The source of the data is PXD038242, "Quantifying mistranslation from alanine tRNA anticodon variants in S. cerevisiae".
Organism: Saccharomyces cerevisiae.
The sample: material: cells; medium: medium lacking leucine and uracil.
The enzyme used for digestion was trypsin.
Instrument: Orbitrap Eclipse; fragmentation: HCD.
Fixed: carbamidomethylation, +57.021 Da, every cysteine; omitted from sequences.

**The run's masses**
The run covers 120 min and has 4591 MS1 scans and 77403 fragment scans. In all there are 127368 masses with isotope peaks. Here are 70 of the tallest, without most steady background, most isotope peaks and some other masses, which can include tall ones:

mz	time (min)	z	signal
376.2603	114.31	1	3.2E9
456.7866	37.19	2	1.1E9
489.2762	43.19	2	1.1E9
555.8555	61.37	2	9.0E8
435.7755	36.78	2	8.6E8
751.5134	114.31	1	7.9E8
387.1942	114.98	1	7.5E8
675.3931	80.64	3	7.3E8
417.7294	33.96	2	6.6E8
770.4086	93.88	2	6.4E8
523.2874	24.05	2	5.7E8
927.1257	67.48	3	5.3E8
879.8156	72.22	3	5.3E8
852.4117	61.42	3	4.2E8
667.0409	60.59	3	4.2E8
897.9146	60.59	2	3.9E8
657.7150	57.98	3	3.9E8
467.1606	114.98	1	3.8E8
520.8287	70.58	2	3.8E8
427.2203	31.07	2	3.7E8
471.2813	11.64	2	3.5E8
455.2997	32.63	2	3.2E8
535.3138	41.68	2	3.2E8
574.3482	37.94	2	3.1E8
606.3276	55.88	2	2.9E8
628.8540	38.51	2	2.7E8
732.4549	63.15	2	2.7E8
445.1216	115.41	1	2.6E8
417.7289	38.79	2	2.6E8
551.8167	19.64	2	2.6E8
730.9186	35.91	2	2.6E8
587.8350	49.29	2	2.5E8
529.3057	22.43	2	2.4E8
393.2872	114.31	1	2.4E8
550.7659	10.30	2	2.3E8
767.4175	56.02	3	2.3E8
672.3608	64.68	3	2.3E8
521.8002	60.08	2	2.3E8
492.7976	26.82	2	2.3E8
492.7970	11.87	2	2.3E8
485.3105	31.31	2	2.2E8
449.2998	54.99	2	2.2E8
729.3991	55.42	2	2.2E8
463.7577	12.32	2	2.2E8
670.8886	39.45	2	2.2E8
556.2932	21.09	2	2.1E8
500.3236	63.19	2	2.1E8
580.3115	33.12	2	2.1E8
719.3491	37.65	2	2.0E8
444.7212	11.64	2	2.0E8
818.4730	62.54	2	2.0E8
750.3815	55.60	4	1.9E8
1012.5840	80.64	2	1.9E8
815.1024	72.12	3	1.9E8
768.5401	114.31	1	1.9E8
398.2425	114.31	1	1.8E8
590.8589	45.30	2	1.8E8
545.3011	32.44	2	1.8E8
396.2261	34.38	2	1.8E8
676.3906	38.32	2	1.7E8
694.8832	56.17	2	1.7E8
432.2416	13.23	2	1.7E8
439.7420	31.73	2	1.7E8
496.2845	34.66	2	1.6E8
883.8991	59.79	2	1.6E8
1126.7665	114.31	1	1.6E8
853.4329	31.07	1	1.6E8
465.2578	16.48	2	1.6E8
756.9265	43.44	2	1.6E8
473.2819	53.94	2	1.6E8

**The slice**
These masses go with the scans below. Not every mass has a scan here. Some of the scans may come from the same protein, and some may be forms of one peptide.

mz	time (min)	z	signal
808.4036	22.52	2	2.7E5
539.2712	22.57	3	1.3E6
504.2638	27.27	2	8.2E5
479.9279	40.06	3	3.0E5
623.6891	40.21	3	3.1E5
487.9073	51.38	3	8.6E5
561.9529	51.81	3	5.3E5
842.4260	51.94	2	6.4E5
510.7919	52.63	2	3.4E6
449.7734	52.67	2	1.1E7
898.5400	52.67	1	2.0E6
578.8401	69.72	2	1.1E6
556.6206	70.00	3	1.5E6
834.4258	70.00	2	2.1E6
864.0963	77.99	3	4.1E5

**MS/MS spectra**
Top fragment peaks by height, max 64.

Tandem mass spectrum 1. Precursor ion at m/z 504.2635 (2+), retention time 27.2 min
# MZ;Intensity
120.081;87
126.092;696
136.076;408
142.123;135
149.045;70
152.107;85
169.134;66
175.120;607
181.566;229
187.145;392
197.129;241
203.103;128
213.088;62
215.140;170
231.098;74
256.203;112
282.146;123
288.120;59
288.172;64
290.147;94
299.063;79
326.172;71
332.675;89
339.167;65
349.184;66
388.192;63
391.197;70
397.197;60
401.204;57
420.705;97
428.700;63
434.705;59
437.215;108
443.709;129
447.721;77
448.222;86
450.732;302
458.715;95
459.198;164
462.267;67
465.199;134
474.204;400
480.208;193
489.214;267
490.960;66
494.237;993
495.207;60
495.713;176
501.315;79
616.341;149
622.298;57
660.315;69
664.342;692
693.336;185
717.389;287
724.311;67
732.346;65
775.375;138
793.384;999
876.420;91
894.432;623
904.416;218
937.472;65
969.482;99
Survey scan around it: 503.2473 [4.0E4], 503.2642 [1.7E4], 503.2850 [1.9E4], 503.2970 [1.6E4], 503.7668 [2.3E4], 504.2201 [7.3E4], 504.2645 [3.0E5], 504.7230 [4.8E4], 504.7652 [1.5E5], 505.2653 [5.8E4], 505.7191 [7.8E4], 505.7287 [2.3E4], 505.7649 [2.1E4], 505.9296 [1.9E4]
Ion assignments:
175.120: y1 +R
290.147: y2 +D
437.215: y3 +F
494.237: y4 +G
664.342: y5 +K(+42.01)
332.675: y5++
793.384: y6 +E
397.197: y6++
894.432: y7 +T
447.721: y7++
215.140: b2 +LT
775.375: y6-H2O
388.192: y6-H2O++
876.420: y7-H2O
197.129: b2-H2O
326.172: b3-H2O
187.145: a2
203.103: internal-TE-CO
213.088: internal-TE-H2O
231.098: internal-TE
401.204: internal-TEK(+42.01)
120.081: immonium F
126.092: immonium K(ac)-NH3
448.222: y7++ M+1
Best match: LTEK(+42.01)GFDR, 99%

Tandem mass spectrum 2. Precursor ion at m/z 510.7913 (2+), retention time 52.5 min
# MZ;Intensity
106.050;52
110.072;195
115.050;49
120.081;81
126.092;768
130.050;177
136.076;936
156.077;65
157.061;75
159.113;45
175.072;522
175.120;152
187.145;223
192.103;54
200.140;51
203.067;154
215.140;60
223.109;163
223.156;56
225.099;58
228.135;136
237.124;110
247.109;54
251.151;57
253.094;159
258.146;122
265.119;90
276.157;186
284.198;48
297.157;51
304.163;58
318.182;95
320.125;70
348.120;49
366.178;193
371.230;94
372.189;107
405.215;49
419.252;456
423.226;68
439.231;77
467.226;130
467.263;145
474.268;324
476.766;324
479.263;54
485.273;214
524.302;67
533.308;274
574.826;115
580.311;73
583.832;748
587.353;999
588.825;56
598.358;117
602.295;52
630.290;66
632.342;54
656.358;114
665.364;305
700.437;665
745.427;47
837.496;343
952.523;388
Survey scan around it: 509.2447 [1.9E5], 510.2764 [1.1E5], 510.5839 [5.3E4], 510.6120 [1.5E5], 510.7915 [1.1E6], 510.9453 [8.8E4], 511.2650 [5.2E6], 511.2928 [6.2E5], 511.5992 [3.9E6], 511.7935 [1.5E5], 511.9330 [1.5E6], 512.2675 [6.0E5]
Ion assignments:
106.050: y1 +S
276.157: y2 +K(+42.01)
423.226: y3 +F
228.135: b2 +IN
485.273: b4 +SK(+42.01)
598.358: b5 +I
745.427: b6 +F
258.146: y2-H2O
405.215: y3-H2O
297.157: b3-H2O
467.263: b4-H2O
200.140: a2
120.081: immonium F
126.092: immonium K(ac)-NH3
Best match: INSK(+42.01)IFK(+42.01)S, 40%; none of these, 60%

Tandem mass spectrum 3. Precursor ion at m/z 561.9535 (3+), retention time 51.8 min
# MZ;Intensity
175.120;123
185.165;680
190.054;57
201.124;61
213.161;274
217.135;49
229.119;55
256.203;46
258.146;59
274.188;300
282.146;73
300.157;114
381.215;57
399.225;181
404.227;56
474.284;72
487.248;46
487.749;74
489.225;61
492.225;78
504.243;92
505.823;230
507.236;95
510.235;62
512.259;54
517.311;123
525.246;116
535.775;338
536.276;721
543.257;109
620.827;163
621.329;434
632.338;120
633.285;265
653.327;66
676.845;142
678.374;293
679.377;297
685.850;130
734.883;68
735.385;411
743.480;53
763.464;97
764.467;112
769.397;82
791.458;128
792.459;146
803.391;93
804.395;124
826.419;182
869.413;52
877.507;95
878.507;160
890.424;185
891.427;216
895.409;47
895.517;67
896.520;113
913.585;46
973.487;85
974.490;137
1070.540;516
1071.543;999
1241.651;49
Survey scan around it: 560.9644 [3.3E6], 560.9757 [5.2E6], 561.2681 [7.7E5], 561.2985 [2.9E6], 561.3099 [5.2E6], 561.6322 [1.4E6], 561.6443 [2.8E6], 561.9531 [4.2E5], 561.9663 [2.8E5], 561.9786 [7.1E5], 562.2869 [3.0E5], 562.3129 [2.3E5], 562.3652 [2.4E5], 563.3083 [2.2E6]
Ion assignments:
175.120: y1 +R
512.259: y4 +EAH
869.413: y7 +DEI
190.054: b1 +(+42.01)-M(+15.99)
Best match: (+42.01)-M(+15.99)K(+42.01)ILTQDEIEAHR, 90%

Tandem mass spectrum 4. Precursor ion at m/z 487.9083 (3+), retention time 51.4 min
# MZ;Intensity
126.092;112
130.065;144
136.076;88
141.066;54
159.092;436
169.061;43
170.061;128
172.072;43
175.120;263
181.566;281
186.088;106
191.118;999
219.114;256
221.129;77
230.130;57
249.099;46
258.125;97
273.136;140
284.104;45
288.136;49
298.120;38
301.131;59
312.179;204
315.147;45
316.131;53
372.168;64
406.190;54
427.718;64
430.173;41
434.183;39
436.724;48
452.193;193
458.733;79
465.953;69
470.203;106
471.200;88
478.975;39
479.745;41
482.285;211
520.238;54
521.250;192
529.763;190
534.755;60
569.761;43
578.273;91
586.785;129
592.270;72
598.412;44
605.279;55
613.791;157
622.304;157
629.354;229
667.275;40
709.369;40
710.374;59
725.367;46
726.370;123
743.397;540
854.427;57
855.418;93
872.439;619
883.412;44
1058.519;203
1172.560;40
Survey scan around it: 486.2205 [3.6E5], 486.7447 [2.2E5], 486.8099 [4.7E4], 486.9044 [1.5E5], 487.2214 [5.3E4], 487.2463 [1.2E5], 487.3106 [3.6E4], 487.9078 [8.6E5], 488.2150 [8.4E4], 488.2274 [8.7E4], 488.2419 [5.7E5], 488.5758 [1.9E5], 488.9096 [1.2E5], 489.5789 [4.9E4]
Ion assignments:
175.120: y1 +R
312.179: y2 +H
482.285: y3 +K(+42.01)
629.354: y4 +F
743.397: y5 +N
872.439: y6 +E
436.724: y6++
1058.519: y7 +W
529.763: y7++
1172.560: y8 +N
586.785: y8++
622.304: y9++ +A
219.114: b2 +AF
726.370: y5-NH3
854.427: y6-H2O
855.418: y6-NH3
427.718: y6-H2O++
521.250: y7-NH3++
578.273: y8-NH3++
613.791: y9-NH3++
191.118: a2
186.088: internal-AN
273.136: internal-NW-CO
288.136: internal-WE-CO
298.120: internal-WE-H2O
301.131: internal-NW
316.131: internal-WE
372.168: internal-ANW
430.173: internal-NWE
126.092: immonium K(ac)-NH3
159.092: immonium W
Best match: AFANWENFK(+42.01)HR, 99%

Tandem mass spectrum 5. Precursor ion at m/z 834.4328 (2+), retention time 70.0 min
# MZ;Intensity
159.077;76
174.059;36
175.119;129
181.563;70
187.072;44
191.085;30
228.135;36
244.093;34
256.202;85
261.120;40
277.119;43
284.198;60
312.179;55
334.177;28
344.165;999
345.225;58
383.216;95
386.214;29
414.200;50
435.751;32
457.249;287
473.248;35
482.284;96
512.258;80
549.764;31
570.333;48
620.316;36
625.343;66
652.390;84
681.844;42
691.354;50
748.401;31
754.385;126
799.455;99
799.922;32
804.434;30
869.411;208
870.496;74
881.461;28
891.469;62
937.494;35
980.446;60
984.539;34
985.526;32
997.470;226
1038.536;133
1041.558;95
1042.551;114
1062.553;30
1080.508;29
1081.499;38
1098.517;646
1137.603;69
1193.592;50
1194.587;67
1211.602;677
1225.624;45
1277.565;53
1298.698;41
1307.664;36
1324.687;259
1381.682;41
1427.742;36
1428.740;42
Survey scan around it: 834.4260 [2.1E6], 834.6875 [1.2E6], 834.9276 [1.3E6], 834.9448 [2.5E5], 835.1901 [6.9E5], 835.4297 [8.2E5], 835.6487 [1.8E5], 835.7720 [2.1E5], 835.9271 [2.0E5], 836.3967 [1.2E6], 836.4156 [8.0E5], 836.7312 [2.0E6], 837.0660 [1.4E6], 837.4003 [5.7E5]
Against scan 3, this peptide measures about 15.99 Da lighter. The peaks in common include scan 3's y1, y4 and y7.
Ion assignments:
175.119: y1 +R
312.179: y2 +H
383.216: y3 +A
512.258: y4 +E
625.343: y5 +I
754.385: y6 +E
869.411: y7 +D
997.470: y8 +Q
1098.517: y9 +T
549.764: y9++
1211.602: y10 +L
1324.687: y11 +I
174.059: b1 +(+42.01)-M
344.165: b2 +K(+42.01)
457.249: b3 +I
570.333: b4 +L
980.446: y8-NH3
1080.508: y9-H2O
1081.499: y9-NH3
1193.592: y10-H2O
1194.587: y10-NH3
1307.664: y11-NH3
244.093: internal-QD
256.202: internal-K(+42.01)I-CO
284.198: internal-K(+42.01)I
Best match: (+42.01)-MK(+42.01)ILTQDEIEAHR, 90%

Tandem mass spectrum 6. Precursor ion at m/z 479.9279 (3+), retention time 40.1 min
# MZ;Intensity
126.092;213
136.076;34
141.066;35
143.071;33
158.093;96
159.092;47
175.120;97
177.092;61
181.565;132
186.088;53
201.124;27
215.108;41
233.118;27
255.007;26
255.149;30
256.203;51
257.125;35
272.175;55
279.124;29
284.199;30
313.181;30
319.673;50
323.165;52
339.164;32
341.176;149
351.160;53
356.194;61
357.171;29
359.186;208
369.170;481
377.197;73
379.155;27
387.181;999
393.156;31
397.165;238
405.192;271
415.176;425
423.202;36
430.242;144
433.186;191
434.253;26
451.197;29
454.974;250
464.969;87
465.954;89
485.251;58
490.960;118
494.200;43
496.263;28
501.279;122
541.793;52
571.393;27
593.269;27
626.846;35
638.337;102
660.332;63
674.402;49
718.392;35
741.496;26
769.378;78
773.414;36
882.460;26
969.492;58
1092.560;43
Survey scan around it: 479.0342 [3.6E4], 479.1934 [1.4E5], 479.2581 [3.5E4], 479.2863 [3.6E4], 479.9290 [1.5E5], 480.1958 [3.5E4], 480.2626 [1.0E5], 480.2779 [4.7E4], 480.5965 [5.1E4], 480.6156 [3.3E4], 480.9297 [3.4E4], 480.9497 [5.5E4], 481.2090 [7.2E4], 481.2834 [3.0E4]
Ion assignments:
175.120: y1 +R
430.242: y4 +PSA
501.279: y5 +A
638.337: y6 +H
319.673: y6++
769.378: y7 +M
882.460: y8 +I
969.492: y9 +S
485.251: y9++
541.793: y10++ +L
626.846: y11++ +K(+42.01)
186.088: b2 +NA
356.194: b3 +K(+42.01)
339.164: b3-NH3
158.093: a2
126.092: immonium K(ac)-NH3
Best match: NAK(+42.01)LSIMHAPSAR, 99%

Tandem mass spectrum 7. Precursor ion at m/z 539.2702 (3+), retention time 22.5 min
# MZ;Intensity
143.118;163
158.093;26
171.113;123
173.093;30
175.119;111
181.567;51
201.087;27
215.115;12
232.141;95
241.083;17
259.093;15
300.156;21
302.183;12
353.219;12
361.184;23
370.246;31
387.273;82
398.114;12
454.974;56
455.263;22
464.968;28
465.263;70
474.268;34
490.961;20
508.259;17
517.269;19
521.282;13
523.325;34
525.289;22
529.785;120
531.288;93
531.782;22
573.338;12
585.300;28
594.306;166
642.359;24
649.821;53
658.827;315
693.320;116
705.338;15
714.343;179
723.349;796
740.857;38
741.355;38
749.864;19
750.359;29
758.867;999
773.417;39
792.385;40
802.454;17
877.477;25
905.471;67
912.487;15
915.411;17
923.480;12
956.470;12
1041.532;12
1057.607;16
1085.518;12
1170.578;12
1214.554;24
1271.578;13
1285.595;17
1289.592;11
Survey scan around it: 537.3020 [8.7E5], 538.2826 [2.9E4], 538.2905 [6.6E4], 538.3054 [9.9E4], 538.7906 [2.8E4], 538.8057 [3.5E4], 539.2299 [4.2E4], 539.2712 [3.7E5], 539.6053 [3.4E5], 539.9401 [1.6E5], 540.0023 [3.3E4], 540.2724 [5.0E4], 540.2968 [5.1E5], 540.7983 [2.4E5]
Ion assignments:
175.119: y1 +R
232.141: y2 +G
361.184: y3 +E
531.288: y4 +K(+42.01)
773.417: y6 +LE
465.263: y7++ +R
529.785: y8++ +E
594.306: y9++ +E
658.827: y10++ +E
723.349: y11++ +E
758.867: y12++ +A
171.113: b2 +VA
300.156: b3 +E
956.470: b8
1085.518: b9 +E
158.093: y1-NH3
215.115: y2-NH3
912.487: y7-NH3
1041.532: y8-NH3
1170.578: y9-NH3
585.300: y9-H2O++
649.821: y10-H2O++
714.343: y11-H2O++
749.864: y12-H2O++
750.359: y12-NH3++
143.118: a2
173.093: internal-AE-CO
201.087: internal-AE
241.083: internal-EE-H2O
259.093: internal-EE
Best match: VAEEEERLEK(+42.01)EGR, 99%

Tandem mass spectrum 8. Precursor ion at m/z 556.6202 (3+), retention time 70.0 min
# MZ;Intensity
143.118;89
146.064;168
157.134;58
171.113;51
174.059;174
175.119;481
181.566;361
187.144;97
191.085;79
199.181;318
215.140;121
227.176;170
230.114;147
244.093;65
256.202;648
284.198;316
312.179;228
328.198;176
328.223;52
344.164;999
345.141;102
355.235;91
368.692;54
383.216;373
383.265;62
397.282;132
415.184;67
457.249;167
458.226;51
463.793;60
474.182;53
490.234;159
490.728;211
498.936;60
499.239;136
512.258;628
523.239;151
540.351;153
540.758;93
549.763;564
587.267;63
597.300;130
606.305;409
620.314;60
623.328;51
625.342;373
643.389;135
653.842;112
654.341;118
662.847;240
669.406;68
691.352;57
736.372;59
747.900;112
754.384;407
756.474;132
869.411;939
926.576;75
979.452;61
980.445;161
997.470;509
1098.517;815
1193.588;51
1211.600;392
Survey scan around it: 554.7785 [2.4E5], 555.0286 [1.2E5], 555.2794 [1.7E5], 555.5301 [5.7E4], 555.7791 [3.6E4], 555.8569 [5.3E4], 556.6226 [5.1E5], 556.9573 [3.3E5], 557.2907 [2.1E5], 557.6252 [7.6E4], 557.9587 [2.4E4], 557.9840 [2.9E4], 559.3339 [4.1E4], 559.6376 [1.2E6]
The same neutral mass as scan 5, in a different charge state and at about the same time. Recurring here: that scan's y4, y5, y6, y7, y8, y9, y9++ and y10.
Ion assignments:
175.119: y1 +R
312.179: y2 +H
383.216: y3 +A
512.258: y4 +E
625.342: y5 +I
754.384: y6 +E
869.411: y7 +D
997.470: y8 +Q
499.239: y8++
1098.517: y9 +T
549.763: y9++
1211.600: y10 +L
606.305: y10++
662.847: y11++ +I
747.900: y12++ +K(+42.01)
498.936: y12+++
174.059: b1 +(+42.01)-M
344.164: b2 +K(+42.01)
457.249: b3 +I
736.372: y6-H2O
368.692: y6-H2O++
979.452: y8-H2O
980.445: y8-NH3
490.234: y8-H2O++
490.728: y8-NH3++
540.758: y9-H2O++
1193.588: y10-H2O
597.300: y10-H2O++
653.842: y11-H2O++
146.064: a1
187.144: internal-LT-CO
199.181: internal-IL-CO
215.140: internal-LT
227.176: internal-IL
230.114: internal-TQ
244.093: internal-QD
256.202: internal-K(+42.01)I-CO
284.198: internal-K(+42.01)I
328.223: internal-ILT
345.141: internal-TQD
397.282: internal-K(+42.01)IL
458.226: internal-LTQD
474.182: internal-TQDE
143.118: immonium K(ac)
654.341: y11-H2O++ M+1
Best match: (+42.01)-MK(+42.01)ILTQDEIEAHR, 99%

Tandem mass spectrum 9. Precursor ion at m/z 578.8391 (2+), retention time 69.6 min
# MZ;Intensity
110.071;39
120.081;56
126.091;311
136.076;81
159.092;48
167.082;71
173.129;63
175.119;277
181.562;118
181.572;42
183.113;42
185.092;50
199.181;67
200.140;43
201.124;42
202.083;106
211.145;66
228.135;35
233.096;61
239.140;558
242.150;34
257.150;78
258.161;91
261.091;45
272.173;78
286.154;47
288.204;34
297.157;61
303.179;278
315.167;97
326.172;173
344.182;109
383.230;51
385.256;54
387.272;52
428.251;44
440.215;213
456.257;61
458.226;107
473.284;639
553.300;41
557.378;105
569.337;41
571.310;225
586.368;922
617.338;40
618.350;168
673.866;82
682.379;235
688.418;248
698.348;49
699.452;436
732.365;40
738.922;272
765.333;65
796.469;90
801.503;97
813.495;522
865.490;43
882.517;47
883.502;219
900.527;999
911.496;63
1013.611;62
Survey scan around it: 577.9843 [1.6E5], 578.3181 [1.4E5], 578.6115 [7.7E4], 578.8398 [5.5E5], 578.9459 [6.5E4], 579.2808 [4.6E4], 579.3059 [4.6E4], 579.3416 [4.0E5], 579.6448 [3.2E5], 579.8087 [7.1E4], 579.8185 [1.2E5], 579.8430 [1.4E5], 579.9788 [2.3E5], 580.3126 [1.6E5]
Ion assignments:
175.119: y1 +R
303.179: y2 +Q
473.284: y3 +K(+42.01)
586.368: y4 +L
699.452: y5 +L
813.495: y6 +N
900.527: y7 +S
1013.611: y8 +I
257.150: b2 +(+42.01)-TI
344.182: b3 +S
458.226: b4 +N
571.310: b5 +L
286.154: y2-NH3
456.257: y3-NH3
569.337: y4-NH3
796.469: y6-NH3
882.517: y7-H2O
883.502: y7-NH3
239.140: b2-H2O
326.172: b3-H2O
440.215: b4-H2O
553.300: b5-H2O
173.129: internal-IS-CO
183.113: internal-IS-H2O
200.140: internal-NL-CO
201.124: internal-IS
202.083: internal-SN
228.135: internal-NL
297.157: internal-ISN-H2O
315.167: internal-ISN
428.251: internal-ISNL
126.091: immonium K(ac)-NH3
Best match: (+42.01)-TISNLLK(+42.01)QR, 99%

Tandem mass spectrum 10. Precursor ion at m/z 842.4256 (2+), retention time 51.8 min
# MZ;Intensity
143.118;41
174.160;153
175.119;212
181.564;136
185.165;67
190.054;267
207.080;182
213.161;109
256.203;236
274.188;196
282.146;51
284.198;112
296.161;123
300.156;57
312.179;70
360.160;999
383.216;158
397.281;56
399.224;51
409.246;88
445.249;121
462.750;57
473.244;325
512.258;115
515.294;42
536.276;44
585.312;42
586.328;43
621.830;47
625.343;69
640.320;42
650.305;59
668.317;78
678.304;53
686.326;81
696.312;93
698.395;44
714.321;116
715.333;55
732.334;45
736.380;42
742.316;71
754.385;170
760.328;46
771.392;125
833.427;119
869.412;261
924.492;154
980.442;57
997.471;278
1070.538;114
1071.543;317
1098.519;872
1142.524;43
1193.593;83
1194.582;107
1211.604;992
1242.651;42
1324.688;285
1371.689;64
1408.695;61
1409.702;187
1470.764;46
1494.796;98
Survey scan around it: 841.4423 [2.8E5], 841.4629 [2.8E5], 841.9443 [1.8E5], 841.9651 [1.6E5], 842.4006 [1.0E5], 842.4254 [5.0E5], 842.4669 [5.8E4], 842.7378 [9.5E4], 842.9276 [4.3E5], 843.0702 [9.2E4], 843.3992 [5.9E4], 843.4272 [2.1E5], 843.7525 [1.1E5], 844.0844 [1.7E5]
Same neutral mass as scan 3, at another charge and at about the same time. Recurring here: scan 3's b1, y1, y4 and y7.
Ion assignments:
175.119: y1 +R
312.179: y2 +H
383.216: y3 +A
512.258: y4 +E
625.343: y5 +I
754.385: y6 +E
869.412: y7 +D
997.471: y8 +Q
1098.519: y9 +T
1211.604: y10 +L
1324.688: y11 +I
1494.796: y12 +K(+42.01)
190.054: b1 +(+42.01)-M(+15.99)
360.160: b2 +K(+42.01)
473.244: b3 +I
586.328: b4 +L
736.380: y6-H2O
980.442: y8-NH3
1193.593: y10-H2O
1194.582: y10-NH3
296.161: b2-CH4SO
409.246: b3-CH4SO
445.249: a3
256.203: internal-K(+42.01)I-CO
284.198: internal-K(+42.01)I
397.281: internal-K(+42.01)IL
143.118: immonium K(ac)
Best match: (+42.01)-M(+15.99)K(+42.01)ILTQDEIEAHR, 99%

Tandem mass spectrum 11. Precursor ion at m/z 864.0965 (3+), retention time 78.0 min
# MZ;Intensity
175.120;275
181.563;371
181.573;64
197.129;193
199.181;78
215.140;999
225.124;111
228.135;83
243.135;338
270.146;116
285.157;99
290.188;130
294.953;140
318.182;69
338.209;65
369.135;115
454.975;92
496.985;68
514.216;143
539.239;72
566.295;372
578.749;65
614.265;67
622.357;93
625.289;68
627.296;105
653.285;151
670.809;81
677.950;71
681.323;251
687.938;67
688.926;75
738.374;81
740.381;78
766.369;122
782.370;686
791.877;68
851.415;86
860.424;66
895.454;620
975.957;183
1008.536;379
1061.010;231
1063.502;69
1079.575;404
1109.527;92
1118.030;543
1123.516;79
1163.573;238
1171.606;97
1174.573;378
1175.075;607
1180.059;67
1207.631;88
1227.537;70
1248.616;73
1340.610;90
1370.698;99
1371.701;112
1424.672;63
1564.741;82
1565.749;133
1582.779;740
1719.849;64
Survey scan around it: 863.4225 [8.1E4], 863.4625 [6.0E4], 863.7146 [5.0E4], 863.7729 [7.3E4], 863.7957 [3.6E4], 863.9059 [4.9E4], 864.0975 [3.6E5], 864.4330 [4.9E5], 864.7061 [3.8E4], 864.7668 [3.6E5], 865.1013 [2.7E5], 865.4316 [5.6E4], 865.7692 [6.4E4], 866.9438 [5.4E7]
Ion assignments:
175.120: y1 +R
566.295: y4 +YLD
681.323: y5 +D
782.370: y6 +T
895.454: y7 +L
1008.536: y8 +L
1079.575: y9 +A
1207.631: y10 +Q
1370.698: y11 +Y
1582.779: y13 +PD
1719.849: y14 +H
860.424: y14++
975.957: y16++ +CA
1061.010: y17++ +K(+42.01)
1118.030: y18++ +N
1174.573: y19++ +I
243.135: b2 +EI
791.877: b13++
1565.749: y13-NH3
851.415: y14-H2O++
1109.527: y18-NH3++
225.124: b2-H2O
338.209: b3-H2O
622.357: b5-H2O
215.140: a2
228.135: internal-IN
285.157: internal-NK(+42.01)
369.135: internal-CAH
539.239: internal-K(+42.01)CAH
1175.075: y19++ M+1
1371.701: y11 M+1
Best match: EIINK(+42.01)CAHPDYQALLTDYLDR, 99%

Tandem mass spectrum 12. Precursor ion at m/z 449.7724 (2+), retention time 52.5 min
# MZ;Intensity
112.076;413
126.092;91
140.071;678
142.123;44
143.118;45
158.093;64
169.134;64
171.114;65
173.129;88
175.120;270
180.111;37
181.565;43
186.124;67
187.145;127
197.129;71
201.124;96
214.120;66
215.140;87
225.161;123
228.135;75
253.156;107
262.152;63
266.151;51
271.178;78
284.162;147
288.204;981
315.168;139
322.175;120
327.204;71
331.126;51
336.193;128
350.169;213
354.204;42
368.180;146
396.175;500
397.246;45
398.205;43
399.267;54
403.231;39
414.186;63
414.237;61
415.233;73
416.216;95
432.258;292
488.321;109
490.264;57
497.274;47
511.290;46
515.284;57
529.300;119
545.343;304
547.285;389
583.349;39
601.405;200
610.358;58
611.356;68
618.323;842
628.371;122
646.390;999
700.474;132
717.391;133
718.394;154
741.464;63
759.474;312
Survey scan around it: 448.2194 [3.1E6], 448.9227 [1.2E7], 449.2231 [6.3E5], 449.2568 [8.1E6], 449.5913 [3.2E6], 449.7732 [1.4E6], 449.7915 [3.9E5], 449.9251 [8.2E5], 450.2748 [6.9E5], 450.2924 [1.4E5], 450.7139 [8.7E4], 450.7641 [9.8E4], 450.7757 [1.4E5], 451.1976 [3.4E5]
Ion assignments:
175.120: y1 +R
262.152: y2 +S
432.258: y3 +K(+42.01)
545.343: y4 +I
646.390: y5 +T
759.474: y6 +I
140.071: b1 +(+42.01)-P
253.156: b2 +I
354.204: b3 +T
158.093: y1-NH3
415.233: y3-NH3
741.464: y6-H2O
336.193: b3-H2O
112.076: a1
225.161: a2
126.092: immonium K(ac)-NH3
143.118: immonium K(ac)
Best match: (+42.01)-PITIK(+42.01)SR, 99%

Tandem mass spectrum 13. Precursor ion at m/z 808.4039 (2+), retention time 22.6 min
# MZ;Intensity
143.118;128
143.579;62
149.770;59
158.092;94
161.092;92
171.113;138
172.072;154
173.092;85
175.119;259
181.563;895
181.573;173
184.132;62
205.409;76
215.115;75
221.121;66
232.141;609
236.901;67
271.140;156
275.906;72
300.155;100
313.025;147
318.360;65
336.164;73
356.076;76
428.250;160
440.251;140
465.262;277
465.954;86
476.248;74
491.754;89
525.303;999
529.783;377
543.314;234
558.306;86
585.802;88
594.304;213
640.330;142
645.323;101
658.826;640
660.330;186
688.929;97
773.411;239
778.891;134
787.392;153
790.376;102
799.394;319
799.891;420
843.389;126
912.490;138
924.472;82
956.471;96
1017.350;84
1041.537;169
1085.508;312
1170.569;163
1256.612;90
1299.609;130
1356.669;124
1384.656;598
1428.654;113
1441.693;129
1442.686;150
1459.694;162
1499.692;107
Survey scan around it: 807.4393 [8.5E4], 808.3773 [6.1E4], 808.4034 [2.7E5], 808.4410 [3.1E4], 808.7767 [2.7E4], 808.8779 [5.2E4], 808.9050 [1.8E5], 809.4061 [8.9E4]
Same neutral mass as scan 7, in a different charge state and at about the same time. The peaks in common include scan 7's b9, y1, y2, y6, y7++, y8++, y9++ and y10++.
Ion assignments:
175.119: y1 +R
232.141: y2 +G
660.330: y5 +EK(+42.01)E
773.411: y6 +L
465.262: y7++ +R
529.783: y8++ +E
594.304: y9++ +E
658.826: y10++ +E
171.113: b2 +VA
300.155: b3 +E
843.389: b7
956.471: b8 +L
1085.508: b9 +E
1384.656: b11 +K(+42.01)E
1441.693: b12 +G
158.092: y1-NH3
215.115: y2-NH3
912.490: y7-NH3
1041.537: y8-NH3
1170.569: y9-NH3
1299.609: y10-NH3
1428.654: y11-NH3
1499.692: y12-NH3
143.118: a2
1356.669: a11
799.394: p-H2O++
799.891: p-NH3++
1442.686: b12 M+1
Best match: VAEEEERLEK(+42.01)EGR, 99%

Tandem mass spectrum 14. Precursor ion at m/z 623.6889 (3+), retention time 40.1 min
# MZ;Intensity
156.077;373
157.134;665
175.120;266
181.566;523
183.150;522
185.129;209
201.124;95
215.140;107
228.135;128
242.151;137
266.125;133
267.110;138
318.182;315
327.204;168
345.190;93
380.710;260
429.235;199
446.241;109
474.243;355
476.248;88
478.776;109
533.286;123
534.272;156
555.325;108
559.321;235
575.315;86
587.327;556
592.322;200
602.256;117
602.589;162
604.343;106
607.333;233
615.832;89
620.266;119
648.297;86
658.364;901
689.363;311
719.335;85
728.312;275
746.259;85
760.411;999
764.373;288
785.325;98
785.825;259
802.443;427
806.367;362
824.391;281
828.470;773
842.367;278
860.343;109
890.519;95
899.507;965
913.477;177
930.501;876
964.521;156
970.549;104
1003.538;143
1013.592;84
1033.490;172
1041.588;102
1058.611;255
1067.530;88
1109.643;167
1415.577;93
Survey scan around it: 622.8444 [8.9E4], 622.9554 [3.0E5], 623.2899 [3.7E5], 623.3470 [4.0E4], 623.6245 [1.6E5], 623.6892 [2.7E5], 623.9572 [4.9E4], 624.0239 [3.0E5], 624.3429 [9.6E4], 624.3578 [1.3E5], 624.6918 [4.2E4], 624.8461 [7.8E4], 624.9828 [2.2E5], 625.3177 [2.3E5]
Ion assignments:
175.120: y1 +R
474.243: y4 +NQG
587.327: y5 +I
658.364: y6 +A
828.470: y7 +K(+42.01)
899.507: y8 +A
1109.643: y10 +PI
555.325: y10++
533.286: b5
760.411: b7 +GK(+42.01)
380.710: b7++
429.235: b8++ +P
970.549: b9 +I
1041.588: b10 +A
1013.592: a10
327.204: internal-VGK(+42.01)
Best match: APHQVGK(+42.01)PIAK(+42.01)AINQGR, 90%

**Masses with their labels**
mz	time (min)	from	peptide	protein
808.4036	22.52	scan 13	VAEEEERLEK(+42.01)EGR	RCF2
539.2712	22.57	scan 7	VAEEEERLEK(+42.01)EGR	RCF2
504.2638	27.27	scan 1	LTEK(+42.01)GFDR	ACH1
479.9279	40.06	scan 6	NAK(+42.01)LSIMHAPSAR	ACH1
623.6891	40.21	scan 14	APHQVGK(+42.01)PIAK(+42.01)AINQGR	ACH1
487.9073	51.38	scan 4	AFANWENFK(+42.01)HR	ACH1
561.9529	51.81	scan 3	(+42.01)-M(+15.99)K(+42.01)ILTQDEIEAHR	RCF2
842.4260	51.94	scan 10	(+42.01)-M(+15.99)K(+42.01)ILTQDEIEAHR	RCF2
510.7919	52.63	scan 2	INSK(+42.01)IFK(+42.01)S (only a guess)	RCF2, if the peptide is right
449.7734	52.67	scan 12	(+42.01)-PITIK(+42.01)SR	TSC13
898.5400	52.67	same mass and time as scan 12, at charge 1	(+42.01)-PITIK(+42.01)SR	TSC13
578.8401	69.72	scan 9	(+42.01)-TISNLLK(+42.01)QR	ACH1
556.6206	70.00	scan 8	(+42.01)-MK(+42.01)ILTQDEIEAHR	RCF2
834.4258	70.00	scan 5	(+42.01)-MK(+42.01)ILTQDEIEAHR	RCF2
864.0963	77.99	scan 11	EIINK(+42.01)CAHPDYQALLTDYLDR	ACH1

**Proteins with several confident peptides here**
- Scans 1, 4, 6, 9, 11 and 14: 6 peptides of Acetyl-CoA hydrolase (ACH1, P32316). These scans cover residues 2-10, 94-110, 327-345, 403-415 and 464-484 of its 526 residues.
- Scans 3, 5, 7, 8, 10 and 13: 2 peptides of Respiratory supercomplex factor 2, mitochondrial (RCF2, P53721). These scans cover residues 1-13 and 194-206 of its 224 residues. Scan 2 may belong here too.